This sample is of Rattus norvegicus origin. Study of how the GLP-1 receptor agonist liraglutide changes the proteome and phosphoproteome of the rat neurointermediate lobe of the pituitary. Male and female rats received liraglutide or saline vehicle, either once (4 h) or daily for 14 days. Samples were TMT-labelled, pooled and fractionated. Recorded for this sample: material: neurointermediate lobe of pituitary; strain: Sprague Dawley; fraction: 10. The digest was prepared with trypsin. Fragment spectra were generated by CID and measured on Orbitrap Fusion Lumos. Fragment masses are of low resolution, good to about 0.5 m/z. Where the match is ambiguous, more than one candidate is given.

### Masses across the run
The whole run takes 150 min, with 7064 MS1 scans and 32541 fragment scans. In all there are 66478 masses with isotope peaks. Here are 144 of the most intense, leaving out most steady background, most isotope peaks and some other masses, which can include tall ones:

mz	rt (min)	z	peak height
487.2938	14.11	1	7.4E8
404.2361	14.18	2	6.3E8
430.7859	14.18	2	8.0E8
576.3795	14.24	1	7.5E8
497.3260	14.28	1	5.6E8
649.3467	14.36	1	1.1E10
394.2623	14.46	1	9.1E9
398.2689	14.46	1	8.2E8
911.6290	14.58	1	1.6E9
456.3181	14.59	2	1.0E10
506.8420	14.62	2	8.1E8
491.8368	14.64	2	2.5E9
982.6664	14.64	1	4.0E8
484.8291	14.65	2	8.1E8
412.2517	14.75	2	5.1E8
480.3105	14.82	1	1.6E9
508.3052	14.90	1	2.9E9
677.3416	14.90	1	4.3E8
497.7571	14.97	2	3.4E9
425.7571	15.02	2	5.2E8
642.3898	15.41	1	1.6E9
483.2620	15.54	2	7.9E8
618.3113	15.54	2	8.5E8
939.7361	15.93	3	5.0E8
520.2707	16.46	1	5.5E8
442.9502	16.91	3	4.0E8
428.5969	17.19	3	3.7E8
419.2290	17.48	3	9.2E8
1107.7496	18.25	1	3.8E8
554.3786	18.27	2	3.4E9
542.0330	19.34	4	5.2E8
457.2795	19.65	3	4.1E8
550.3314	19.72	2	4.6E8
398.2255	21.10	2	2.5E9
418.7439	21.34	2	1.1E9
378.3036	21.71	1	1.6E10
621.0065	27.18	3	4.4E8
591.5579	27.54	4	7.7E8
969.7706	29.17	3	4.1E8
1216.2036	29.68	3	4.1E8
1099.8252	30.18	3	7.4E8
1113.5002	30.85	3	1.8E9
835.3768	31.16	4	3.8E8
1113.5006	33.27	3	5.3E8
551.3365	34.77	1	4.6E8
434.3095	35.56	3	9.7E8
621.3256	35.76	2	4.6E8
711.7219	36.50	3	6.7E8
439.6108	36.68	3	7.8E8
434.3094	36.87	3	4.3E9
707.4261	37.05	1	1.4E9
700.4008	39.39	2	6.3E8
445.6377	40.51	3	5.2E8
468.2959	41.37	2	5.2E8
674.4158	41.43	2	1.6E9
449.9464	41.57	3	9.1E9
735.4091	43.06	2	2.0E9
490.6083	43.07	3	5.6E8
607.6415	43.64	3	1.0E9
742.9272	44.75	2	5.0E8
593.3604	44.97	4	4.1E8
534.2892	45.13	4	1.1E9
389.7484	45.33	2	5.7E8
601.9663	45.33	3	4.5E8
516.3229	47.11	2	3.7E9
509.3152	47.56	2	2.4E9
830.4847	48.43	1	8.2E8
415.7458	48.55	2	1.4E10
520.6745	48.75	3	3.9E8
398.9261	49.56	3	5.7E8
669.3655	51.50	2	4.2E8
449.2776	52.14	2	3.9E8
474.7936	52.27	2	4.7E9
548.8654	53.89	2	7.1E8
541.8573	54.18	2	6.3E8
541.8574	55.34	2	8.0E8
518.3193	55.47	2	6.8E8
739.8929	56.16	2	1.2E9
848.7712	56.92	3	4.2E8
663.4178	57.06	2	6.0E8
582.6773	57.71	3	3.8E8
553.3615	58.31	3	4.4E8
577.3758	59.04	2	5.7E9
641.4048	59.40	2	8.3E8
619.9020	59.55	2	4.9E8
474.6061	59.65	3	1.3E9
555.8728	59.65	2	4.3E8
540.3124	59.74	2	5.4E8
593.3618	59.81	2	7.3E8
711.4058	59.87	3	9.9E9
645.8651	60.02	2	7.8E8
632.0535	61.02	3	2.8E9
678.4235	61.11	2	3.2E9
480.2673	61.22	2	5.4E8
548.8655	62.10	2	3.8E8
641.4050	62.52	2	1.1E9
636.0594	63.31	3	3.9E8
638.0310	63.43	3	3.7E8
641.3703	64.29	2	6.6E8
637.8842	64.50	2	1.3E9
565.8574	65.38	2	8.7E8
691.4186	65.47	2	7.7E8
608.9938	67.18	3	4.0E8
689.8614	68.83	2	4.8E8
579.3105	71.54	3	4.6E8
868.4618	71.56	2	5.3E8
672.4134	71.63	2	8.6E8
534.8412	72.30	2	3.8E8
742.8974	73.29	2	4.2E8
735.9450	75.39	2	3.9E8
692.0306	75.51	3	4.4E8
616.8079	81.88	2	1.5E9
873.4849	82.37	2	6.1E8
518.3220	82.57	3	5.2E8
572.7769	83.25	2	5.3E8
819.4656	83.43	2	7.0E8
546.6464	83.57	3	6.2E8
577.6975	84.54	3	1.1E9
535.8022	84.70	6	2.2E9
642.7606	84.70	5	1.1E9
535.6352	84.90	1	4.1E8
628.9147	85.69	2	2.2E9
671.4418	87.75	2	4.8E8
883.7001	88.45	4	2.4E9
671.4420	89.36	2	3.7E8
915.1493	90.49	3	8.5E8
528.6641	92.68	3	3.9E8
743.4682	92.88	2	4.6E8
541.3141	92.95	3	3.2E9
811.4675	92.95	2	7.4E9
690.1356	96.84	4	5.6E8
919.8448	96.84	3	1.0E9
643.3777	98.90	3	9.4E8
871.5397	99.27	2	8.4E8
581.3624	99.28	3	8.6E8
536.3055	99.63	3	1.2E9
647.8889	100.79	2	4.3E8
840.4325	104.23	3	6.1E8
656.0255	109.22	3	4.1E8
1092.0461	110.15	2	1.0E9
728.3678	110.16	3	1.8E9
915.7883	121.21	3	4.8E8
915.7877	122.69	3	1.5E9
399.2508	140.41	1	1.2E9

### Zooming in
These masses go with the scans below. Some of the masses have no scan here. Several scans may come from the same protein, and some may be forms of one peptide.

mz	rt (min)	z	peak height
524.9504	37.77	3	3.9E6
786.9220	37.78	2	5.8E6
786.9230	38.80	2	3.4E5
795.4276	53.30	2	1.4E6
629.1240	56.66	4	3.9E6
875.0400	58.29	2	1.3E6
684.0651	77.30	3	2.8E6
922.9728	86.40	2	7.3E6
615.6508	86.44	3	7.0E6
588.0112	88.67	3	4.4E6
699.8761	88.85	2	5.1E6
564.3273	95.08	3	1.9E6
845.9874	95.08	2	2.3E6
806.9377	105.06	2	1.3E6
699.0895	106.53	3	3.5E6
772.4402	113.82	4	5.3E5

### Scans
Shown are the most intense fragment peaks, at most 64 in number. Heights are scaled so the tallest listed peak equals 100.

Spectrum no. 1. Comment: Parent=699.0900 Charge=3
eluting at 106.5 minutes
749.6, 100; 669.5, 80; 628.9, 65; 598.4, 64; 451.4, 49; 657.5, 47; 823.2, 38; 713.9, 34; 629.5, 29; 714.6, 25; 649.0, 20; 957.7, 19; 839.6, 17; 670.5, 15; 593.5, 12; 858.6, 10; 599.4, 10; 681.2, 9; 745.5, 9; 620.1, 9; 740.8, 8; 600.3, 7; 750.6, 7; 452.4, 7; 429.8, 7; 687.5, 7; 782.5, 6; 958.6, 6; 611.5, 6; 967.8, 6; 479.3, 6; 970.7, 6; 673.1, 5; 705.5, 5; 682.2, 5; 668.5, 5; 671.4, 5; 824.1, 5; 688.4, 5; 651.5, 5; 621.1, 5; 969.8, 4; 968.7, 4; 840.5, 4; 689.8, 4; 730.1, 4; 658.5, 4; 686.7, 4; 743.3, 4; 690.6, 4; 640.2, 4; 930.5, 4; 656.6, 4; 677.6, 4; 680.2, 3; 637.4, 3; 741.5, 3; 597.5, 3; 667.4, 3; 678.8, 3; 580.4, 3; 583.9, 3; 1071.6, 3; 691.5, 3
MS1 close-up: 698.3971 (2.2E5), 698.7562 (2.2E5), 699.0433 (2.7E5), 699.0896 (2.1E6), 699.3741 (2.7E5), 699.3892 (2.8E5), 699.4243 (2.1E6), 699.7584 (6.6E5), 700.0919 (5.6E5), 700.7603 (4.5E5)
Interpreted peaks: y1 +K(tmtpro) 451.4 | y2 +F 598.4 | y3 +A 669.5 | y5 +GI 839.6 | b5 745.5 | b6 +L 858.6 | b7 +V 957.7 | b8 +N 1071.6 | b9^2 +N 593.5 | b10^2 +A 628.9 | b11^2 +G 657.5 | b12^2 +I 713.9 | b13^2 +A 749.6 | b14^2 +F 823.2 | y3-H2O 651.5 | y1 isotope 452.4 | y2 isotope 599.4 | y3 isotope 670.5 | b7 isotope 958.6
Possible peptides: {"(tmtpro)-GGLNVLVNNAGIAFK(tmtpro)": 0.99}

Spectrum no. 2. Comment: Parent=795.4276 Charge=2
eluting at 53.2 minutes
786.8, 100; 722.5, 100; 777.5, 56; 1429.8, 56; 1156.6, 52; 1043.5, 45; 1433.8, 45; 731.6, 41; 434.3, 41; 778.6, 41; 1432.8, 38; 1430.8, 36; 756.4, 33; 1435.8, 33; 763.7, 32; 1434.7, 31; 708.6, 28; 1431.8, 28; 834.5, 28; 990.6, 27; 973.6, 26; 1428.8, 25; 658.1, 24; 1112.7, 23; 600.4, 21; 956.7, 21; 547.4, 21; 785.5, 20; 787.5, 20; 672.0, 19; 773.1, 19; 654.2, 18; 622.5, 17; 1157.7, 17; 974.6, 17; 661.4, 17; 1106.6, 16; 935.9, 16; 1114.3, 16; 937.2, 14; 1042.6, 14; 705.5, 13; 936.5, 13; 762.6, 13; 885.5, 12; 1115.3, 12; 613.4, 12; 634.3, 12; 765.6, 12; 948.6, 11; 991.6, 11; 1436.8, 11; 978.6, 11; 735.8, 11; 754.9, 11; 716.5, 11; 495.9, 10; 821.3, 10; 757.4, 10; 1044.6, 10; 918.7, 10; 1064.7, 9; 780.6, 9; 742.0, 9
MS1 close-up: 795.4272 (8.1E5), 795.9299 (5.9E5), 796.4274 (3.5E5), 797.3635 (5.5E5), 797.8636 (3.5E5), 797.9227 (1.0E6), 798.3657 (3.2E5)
Interpreted peaks: y5 600.4 | y6 +R 756.4 | y7 +E 885.5 | y8 +A 956.7 | y9 +S 1043.5 | y10 +L 1156.6 | b1 +(tmtpro)-E 434.3 | b2 +L 547.4 | b3 +S 634.3 | b4 +A 705.5 | b5 +E 834.5 | b6 +R 990.6 | b9^2 +PLN 658.1 | b10^2 +E 722.5 | b6-NH3 973.6 | p-H2O^2 786.8 | y6 isotope 757.4 | b6-NH3 isotope 974.6 | b6 isotope 991.6 | y9 isotope 1044.6 | y10 isotope 1157.7
Possible peptides: {"(tmtpro)-ELSAERPLNEQ": 0.99}

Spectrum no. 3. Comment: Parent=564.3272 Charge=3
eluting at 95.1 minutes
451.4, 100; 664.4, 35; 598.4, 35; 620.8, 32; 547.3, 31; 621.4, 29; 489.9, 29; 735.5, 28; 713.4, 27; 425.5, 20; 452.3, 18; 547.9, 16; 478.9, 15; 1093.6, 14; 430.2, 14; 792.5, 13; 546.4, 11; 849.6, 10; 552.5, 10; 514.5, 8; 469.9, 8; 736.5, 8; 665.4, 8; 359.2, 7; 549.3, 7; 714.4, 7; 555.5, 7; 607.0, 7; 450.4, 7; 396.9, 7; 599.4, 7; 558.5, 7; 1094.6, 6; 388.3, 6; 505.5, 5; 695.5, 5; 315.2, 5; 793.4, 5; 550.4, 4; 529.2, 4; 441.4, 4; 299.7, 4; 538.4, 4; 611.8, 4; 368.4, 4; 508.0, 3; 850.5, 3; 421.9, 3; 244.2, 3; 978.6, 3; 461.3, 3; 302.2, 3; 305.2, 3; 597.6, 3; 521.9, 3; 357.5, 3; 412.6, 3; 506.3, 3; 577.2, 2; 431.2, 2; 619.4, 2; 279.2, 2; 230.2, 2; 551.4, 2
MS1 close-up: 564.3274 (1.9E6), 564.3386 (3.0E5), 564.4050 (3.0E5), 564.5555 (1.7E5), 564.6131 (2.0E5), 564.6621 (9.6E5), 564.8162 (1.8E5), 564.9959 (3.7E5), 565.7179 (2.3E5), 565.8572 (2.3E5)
Interpreted peaks: y1 +K(tmtpro) 451.4 | y2 +F 598.4 | y2^2 299.7 | y3 +D 713.4 | y5^2 +GE 450.4 | y6^2 +G 478.9 | y7^2 +A 514.5 | b3 +(tmtpro)-FLV 664.4 | b4 +A 735.5 | b5 +G 792.5 | b5^2 396.9 | b6 +G 849.6 | b6^2 425.5 | b7 +E 978.6 | b7^2 489.9 | b8 +D 1093.6 | b8^2 547.3 | y3-H2O 695.5 | b9^2 or y9^2 620.8 | y2 isotope 599.4 | b3 isotope 665.4 | y3 isotope 714.4 | b4 isotope 736.5 | b5 isotope 793.4 | b6 isotope 850.5 | b8 isotope 1094.6
Possible peptides: {"(tmtpro)-FLVAGGEDFK(tmtpro)": 0.99}

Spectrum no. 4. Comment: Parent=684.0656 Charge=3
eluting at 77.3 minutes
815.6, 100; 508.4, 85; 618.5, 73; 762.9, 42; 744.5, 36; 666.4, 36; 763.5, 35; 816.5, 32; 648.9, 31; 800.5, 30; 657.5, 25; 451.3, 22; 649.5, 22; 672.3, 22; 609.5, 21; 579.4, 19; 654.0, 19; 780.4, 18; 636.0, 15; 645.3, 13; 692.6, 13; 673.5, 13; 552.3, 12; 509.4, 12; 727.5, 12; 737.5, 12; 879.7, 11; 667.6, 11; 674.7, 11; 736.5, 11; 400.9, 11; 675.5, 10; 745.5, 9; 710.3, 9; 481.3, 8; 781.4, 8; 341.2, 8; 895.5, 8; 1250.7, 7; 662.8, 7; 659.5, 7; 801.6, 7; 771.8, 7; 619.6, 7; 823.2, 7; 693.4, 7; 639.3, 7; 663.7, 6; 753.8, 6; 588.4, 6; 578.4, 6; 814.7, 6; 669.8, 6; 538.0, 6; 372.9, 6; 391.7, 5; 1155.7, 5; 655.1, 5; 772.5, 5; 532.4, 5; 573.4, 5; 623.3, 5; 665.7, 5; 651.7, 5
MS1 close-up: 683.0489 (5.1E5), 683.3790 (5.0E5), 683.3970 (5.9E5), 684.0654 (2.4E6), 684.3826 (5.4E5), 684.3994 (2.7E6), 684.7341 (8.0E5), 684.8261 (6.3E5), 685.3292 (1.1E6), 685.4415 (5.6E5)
Interpreted peaks: y1 +K(tmtpro) 451.3 | y2 +G 508.4 | y3 +A 579.4 | y4 +S 666.4 | y5 +A 737.5 | y7 +GT 895.5 | y11^2 618.5 | y12^2 +A 654.0 | b4 744.5 | b5 +A 815.6 | b9 1155.7 | b9^2 578.4 | b11^2 +GT 657.5 | b13^2 +AS 736.5 | y11-H2O^2 609.5 | b14-H2O^2 762.9 | b4-NH3 or b13-H2O^2 727.5 | b15^2 or y15-H2O^2 800.5 | y2 isotope 509.4 | y4 isotope 667.6 | b4 isotope 745.5 | b5 isotope 816.5
Possible peptides: {"(tmtpro)-QVLVAPGN(deam)AGTASAGK(tmtpro)": 0.95}

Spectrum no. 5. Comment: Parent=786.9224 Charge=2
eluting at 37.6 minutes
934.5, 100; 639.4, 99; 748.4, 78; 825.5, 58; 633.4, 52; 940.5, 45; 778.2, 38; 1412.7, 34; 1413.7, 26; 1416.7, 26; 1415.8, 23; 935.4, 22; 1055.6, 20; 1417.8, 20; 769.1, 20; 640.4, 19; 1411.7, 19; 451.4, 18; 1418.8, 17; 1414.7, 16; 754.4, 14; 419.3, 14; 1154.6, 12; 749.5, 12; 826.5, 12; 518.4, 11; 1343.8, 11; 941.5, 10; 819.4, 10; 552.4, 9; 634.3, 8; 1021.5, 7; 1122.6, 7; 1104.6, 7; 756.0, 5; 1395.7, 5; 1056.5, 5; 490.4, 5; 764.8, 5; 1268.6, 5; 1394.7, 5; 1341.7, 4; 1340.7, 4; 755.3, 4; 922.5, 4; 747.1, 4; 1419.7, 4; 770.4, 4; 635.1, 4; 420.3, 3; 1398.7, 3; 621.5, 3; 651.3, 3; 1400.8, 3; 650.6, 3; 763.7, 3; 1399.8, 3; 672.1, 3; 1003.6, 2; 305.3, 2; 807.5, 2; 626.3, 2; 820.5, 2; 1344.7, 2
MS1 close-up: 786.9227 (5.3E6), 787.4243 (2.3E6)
Interpreted peaks: y1 +K(tmtpro) 451.4 | y2 +T 552.4 | y3 +S 639.4 | y4 +D 754.4 | y5 +A 825.5 | y6 +D 940.5 | y7 +D 1055.6 | y8 +V 1154.6 | b1 +(tmtpro)-N 419.3 | b2 +V 518.4 | b3 +D 633.4 | b4 +D 748.4 | b5 +A 819.4 | b6 +D 934.5 | b7 +S 1021.5 | b8 +T 1122.6 | y3-H2O 621.5 | y5-H2O 807.5 | y6-H2O 922.5 | b7-H2O 1003.6 | b8-H2O 1104.6 | a2 490.4 | p-H2O^2 778.2 | b1 isotope 420.3 | b3 isotope 634.3 | y3 isotope 640.4 | b4 isotope 749.5 | y4 isotope 755.3 | b5 isotope 820.5 | y5 isotope 826.5 | b6 isotope 935.4 | y6 isotope 941.5 | y7 isotope 1056.5
Possible peptides: {"(tmtpro)-NVDDADSTK(tmtpro)": 0.99}

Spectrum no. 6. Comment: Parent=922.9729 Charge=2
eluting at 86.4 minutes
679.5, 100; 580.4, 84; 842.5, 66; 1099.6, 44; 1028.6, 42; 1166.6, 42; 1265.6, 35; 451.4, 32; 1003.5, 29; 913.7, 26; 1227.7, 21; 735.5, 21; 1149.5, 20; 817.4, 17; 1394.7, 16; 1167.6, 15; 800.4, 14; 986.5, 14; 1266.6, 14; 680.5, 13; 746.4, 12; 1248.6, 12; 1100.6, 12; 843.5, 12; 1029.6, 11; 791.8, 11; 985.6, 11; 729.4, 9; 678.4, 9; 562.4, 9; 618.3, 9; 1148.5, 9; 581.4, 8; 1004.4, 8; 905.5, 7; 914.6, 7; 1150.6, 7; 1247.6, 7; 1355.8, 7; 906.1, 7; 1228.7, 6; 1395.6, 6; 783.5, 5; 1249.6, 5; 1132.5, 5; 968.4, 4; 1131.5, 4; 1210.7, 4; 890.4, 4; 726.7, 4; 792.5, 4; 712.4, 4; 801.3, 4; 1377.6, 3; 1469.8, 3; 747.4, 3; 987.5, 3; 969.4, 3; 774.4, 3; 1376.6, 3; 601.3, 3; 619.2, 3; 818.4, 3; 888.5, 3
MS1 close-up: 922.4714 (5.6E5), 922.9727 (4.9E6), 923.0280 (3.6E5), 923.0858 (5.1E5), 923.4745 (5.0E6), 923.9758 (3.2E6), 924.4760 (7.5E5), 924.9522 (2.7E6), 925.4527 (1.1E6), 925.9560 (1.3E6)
Interpreted peaks: y1 +K(tmtpro) 451.4 | y2 +E 580.4 | y3 +V 679.5 | y4 +Y 842.5 | y5 +A 913.7 | y6 +D 1028.6 | y7 +A 1099.6 | y8 +Q 1227.7 | y9 +Q 1355.8 | y9^2 678.4 | y10 +N 1469.8 | y10^2 735.5 | b5 618.3 | b6 +Q 746.4 | b7 +A 817.4 | b9 +DA 1003.5 | b10 +Y 1166.6 | b11 +V 1265.6 | b12 +E 1394.7 | y2-H2O 562.4 | y8-NH3 1210.7 | b5-NH3 601.3 | b6-NH3 729.4 | b7-NH3 800.4 | b9-NH3 986.5 | b10-H2O 1148.5 | b10-NH3 1149.5 | b11-H2O 1247.6 | b11-NH3 1248.6 | b12-H2O 1376.6 | b12-NH3 1377.6 | y2 isotope 581.4 | b5 isotope 619.2 | y3 isotope 680.5 | b6 isotope 747.4 | b7-NH3 isotope 801.3 | b7 isotope 818.4 | y4 isotope 843.5 | y5 isotope 914.6 | b9-NH3 isotope 987.5 | b9 isotope 1004.4 | y6 isotope 1029.6 | y7 isotope 1100.6 | b10-NH3 isotope 1150.6 | b10 isotope 1167.6 | y8 isotope 1228.7 | b11-NH3 isotope 1249.6 | b11 isotope 1266.6 | b12 isotope 1395.6
Possible peptides: {"DFINQQADAYVEK(tmtpro)": 0.99}

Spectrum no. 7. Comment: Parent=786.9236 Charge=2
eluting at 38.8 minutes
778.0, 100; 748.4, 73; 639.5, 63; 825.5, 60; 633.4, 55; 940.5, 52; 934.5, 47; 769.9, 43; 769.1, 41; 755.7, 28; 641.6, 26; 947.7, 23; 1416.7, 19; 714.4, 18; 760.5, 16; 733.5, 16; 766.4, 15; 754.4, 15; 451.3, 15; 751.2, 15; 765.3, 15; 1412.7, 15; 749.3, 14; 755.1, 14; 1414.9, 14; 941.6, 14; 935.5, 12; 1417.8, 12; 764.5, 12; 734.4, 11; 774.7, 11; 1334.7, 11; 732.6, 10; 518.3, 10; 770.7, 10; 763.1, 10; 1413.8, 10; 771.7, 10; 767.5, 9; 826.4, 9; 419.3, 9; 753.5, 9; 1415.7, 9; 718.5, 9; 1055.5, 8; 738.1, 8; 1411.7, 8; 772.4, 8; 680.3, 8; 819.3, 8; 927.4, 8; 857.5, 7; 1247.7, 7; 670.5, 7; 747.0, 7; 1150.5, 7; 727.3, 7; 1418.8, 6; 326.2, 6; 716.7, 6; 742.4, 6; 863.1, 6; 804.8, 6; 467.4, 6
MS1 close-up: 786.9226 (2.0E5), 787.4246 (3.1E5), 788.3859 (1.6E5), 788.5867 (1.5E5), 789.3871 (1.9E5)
The same precursor as scan 5. Recurring here: that scan's b5, b6, y1, y3, y4, y5, y6 and y7.
Interpreted peaks: y1 +K(tmtpro) 451.3 | y3 +ST 639.5 | y4 +D 754.4 | y5 +A 825.5 | y6 +D 940.5 | y7 +D 1055.5 | b1 +(tmtpro)-N 419.3 | b2 +V 518.3 | b3 +D 633.4 | b4 +D 748.4 | b5 +A 819.3 | b6 +D 934.5 | p-H2O^2 778.0 | b4 isotope 749.3 | y5 isotope 826.4 | b6 isotope 935.5 | y6 isotope 941.6
Possible peptides: {"(tmtpro)-NVDDADSTK(tmtpro)": 0.99}

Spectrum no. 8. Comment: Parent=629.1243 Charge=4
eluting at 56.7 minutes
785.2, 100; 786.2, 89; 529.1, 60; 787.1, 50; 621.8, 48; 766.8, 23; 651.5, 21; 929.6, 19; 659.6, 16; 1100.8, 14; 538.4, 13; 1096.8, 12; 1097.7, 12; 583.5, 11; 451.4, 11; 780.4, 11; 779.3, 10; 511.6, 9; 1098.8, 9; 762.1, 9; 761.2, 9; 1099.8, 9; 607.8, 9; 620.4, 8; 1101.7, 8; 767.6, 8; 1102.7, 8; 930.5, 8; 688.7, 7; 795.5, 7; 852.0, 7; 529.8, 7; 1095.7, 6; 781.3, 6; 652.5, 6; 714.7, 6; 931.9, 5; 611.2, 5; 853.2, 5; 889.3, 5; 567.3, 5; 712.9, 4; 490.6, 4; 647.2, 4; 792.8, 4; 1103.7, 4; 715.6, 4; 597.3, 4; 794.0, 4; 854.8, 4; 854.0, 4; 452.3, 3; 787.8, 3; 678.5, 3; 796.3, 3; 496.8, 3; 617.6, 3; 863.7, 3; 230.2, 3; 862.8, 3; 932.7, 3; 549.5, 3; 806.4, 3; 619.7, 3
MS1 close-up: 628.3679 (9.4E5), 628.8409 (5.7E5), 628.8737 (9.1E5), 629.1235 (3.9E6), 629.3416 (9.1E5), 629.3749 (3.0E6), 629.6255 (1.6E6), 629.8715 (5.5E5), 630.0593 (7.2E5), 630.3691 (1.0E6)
Interpreted peaks: y1 +K(tmtpro) 451.4 | y2 +S 538.4 | y3 +L 651.5 | y5 +YD 929.6 | b6^3 529.1 | b7^3 +Y 583.5 | b8^3 +D 621.8 | b9^3 +L 659.6 | y1 isotope 452.3 | y3 isotope 652.5 | y5 isotope 930.5
Possible peptides: {"(tmtpro)-K(tmtpro)GNK(tmtpro)EDYDLSK(tmtpro)": 0.98}

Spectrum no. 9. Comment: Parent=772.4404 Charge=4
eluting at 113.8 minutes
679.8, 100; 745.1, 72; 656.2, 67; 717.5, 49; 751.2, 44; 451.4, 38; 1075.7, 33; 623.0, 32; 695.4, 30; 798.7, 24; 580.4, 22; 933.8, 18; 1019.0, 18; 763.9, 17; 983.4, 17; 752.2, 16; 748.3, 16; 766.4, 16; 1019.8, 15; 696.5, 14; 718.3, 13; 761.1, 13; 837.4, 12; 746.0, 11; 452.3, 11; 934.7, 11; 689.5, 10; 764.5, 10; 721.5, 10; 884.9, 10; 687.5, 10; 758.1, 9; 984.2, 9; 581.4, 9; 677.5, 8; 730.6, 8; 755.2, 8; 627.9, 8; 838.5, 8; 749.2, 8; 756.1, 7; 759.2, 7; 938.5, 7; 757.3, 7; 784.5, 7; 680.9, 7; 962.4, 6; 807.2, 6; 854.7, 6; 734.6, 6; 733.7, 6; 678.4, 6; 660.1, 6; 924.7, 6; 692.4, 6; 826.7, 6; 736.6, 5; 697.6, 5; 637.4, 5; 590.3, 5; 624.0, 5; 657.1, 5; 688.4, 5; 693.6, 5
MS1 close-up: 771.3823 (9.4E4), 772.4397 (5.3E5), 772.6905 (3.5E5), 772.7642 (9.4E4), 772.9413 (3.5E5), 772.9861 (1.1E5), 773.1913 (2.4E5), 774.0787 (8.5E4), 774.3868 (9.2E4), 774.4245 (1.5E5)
Interpreted peaks: y1 +K(tmtpro) 451.4 | y2 +E 580.4 | y3 +D 695.4 | y4 +A 766.4 | y5 +A 837.4 | y6 +T 938.5 | y13^2 884.9 | b10^2 826.7 | b12^2 +DV 933.8 | b13^2 +V 983.4 | y1 isotope 452.3 | y2 isotope 581.4 | y3 isotope 696.5 | y5 isotope 838.5
Possible peptides: {"(tmtpro)-GK(tmtpro)PVAAGEFWDVVAITAADEK(tmtpro)": 0.99}

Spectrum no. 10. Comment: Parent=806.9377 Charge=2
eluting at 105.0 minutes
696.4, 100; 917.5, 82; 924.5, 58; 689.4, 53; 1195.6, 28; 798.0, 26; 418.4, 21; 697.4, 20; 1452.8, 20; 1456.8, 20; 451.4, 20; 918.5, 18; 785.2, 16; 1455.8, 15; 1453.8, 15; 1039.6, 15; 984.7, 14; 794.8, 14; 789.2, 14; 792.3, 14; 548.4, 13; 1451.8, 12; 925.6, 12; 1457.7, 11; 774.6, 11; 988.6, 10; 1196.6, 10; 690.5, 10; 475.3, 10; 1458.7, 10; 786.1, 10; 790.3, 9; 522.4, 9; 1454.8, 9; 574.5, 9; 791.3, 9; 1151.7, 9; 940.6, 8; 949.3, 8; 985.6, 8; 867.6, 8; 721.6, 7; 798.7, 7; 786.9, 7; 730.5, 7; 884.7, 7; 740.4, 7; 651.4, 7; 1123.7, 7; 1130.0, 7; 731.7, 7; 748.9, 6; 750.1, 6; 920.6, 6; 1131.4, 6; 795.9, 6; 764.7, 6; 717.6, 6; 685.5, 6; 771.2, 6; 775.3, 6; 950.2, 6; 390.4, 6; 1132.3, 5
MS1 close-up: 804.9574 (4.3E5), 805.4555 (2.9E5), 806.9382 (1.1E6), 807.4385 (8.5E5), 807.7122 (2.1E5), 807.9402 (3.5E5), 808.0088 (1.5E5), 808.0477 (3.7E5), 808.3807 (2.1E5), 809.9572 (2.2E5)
Interpreted peaks: y5 696.4 | y7 +LD 924.5 | y8 +D 1039.6 | y10 +GV 1195.6 | b1 +(tmtpro)-L 418.4 | b2 +G 475.3 | b3 +V 574.5 | b4 +D 689.4 | b6 +LD 917.5 | b7 +A 988.6 | b8 +Y 1151.7 | a1 390.4 | a8 1123.7 | p-H2O^2 798.0 | b4 isotope 690.5 | y5 isotope 697.4 | b6 isotope 918.5 | y7 isotope 925.6 | y10 isotope 1196.6
Possible peptides: {"(tmtpro)-LGVDLDAYTWR": 0.99}

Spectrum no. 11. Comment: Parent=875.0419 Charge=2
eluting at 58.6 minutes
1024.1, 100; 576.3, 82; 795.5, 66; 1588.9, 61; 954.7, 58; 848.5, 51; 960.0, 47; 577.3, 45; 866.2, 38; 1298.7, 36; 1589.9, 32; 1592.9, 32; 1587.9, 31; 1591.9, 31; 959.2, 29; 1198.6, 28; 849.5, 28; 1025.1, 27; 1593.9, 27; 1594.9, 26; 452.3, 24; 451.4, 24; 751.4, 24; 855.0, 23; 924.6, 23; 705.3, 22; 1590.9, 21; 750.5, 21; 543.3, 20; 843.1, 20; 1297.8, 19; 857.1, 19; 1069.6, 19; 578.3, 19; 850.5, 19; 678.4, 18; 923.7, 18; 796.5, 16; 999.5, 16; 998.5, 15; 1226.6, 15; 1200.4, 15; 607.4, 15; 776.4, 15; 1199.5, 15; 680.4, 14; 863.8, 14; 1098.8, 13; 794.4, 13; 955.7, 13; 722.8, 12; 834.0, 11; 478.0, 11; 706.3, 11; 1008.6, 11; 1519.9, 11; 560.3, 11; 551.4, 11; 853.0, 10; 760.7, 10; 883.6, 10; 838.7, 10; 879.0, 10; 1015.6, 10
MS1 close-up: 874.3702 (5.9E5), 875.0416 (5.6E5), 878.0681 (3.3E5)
Interpreted peaks: y1 +K(tmtpro) 451.4 | y2 +K(tmtpro) 883.6 | y3 +A 954.7 | y4 +D 1069.6 | y6 +VE 1297.8 | b1 +(tmtpro)-F 452.3 | b2 +V 551.4 | b3 +E 680.4 | b4 +D 795.5 | b6 +AK(tmtpro) 1298.7 | b5-H2O 848.5 | p-H2O^2 866.2 | b4 isotope 796.5 | b5-H2O isotope 849.5 | y3 isotope 955.7
Possible peptides: {"(tmtpro)-FVEDAK(tmtpro)K(tmtpro)": 0.98}

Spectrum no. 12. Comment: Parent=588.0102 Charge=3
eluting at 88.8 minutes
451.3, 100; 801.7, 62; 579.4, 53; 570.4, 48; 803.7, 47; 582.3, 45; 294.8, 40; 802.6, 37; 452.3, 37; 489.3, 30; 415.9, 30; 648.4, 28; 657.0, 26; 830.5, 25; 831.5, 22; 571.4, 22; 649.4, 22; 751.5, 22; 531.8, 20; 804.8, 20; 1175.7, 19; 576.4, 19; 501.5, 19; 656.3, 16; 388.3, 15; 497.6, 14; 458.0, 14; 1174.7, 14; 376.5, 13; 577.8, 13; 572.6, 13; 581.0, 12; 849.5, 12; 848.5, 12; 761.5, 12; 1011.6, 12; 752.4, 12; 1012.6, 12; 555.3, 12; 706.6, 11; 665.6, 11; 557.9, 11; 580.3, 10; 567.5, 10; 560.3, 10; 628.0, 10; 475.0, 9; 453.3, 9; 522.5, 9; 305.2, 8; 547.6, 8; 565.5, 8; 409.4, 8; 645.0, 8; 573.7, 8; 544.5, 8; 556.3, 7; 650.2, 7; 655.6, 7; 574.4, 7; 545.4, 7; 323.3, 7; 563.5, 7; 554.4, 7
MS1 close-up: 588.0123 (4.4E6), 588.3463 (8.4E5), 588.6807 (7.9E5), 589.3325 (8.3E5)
Interpreted peaks: y1 +K(tmtpro) 451.3 | y2^2 +H 294.8 | y3 +Y 751.5 | y3^2 376.5 | y4^2 +Y 458.0 | y5^2 +S 501.5 | y6^2 +L 557.9 | b3 +(tmtpro)-FPV 648.4 | b4 +L 761.5 | b5 +S 848.5 | b6 +Y 1011.6 | b7 +Y 1174.7 | y2-H2O 570.4 | b5-H2O 830.5 | b5-H2O^2 415.9 | b8^2 or y8^2 656.3 | p-H2O^3 582.3 | y2-H2O isotope 571.4 | y3 isotope 752.4
Possible peptides: {"(tmtpro)-FPVLSYYHK(tmtpro)": 0.99}

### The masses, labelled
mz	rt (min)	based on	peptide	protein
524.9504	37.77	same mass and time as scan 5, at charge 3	(tmtpro)-NVDDADSTK(tmtpro)	Scg3
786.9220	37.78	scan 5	(tmtpro)-NVDDADSTK(tmtpro)	Scg3
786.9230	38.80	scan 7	(tmtpro)-NVDDADSTK(tmtpro)	Scg3
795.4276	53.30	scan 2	(tmtpro)-ELSAERPLNEQ	Scg3
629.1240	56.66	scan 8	(tmtpro)-K(tmtpro)GNK(tmtpro)EDYDLSK(tmtpro)	Scg3
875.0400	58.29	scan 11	(tmtpro)-FVEDAK(tmtpro)K(tmtpro)	a variant or close relative of Cbr1
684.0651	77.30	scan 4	(tmtpro)-QVLVAPGN(deam)AGTASAGK(tmtpro)	Gart
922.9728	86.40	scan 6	DFINQQADAYVEK(tmtpro)	Scg3
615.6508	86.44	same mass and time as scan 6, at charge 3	DFINQQADAYVEK(tmtpro)	Scg3
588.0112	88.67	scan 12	(tmtpro)-FPVLSYYHK(tmtpro)	Mtmr9
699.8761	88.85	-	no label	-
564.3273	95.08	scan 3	(tmtpro)-FLVAGGEDFK(tmtpro)	Strap
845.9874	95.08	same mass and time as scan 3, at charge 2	(tmtpro)-FLVAGGEDFK(tmtpro)	Strap
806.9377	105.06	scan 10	(tmtpro)-LGVDLDAYTWR	Gart
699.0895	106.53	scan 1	(tmtpro)-GGLNVLVNNAGIAFK(tmtpro)	Cbr1
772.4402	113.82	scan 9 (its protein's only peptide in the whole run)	(tmtpro)-GK(tmtpro)PVAAGEFWDVVAITAADEK(tmtpro)	Fpgt (rests on one peptide)

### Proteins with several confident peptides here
- Scans 1 and 11: 2 peptides of Carbonyl reductase [NADPH] 1 (Cbr1, P47727) or of its close relatives.
- Scans 2, 5, 6, 7 and 8: 4 peptides of Secretogranin-3 (Scg3, P47868). These scans cover residues 38-48, 107-115, 428-438 and 441-453 of its 471 residues.
- Scans 4 and 10: 2 peptides of Trifunctional purine biosynthetic protein adenosine-3 (Gart, A6JLG8). These scans cover residues 29-44 and 698-708 of its 1010 residues.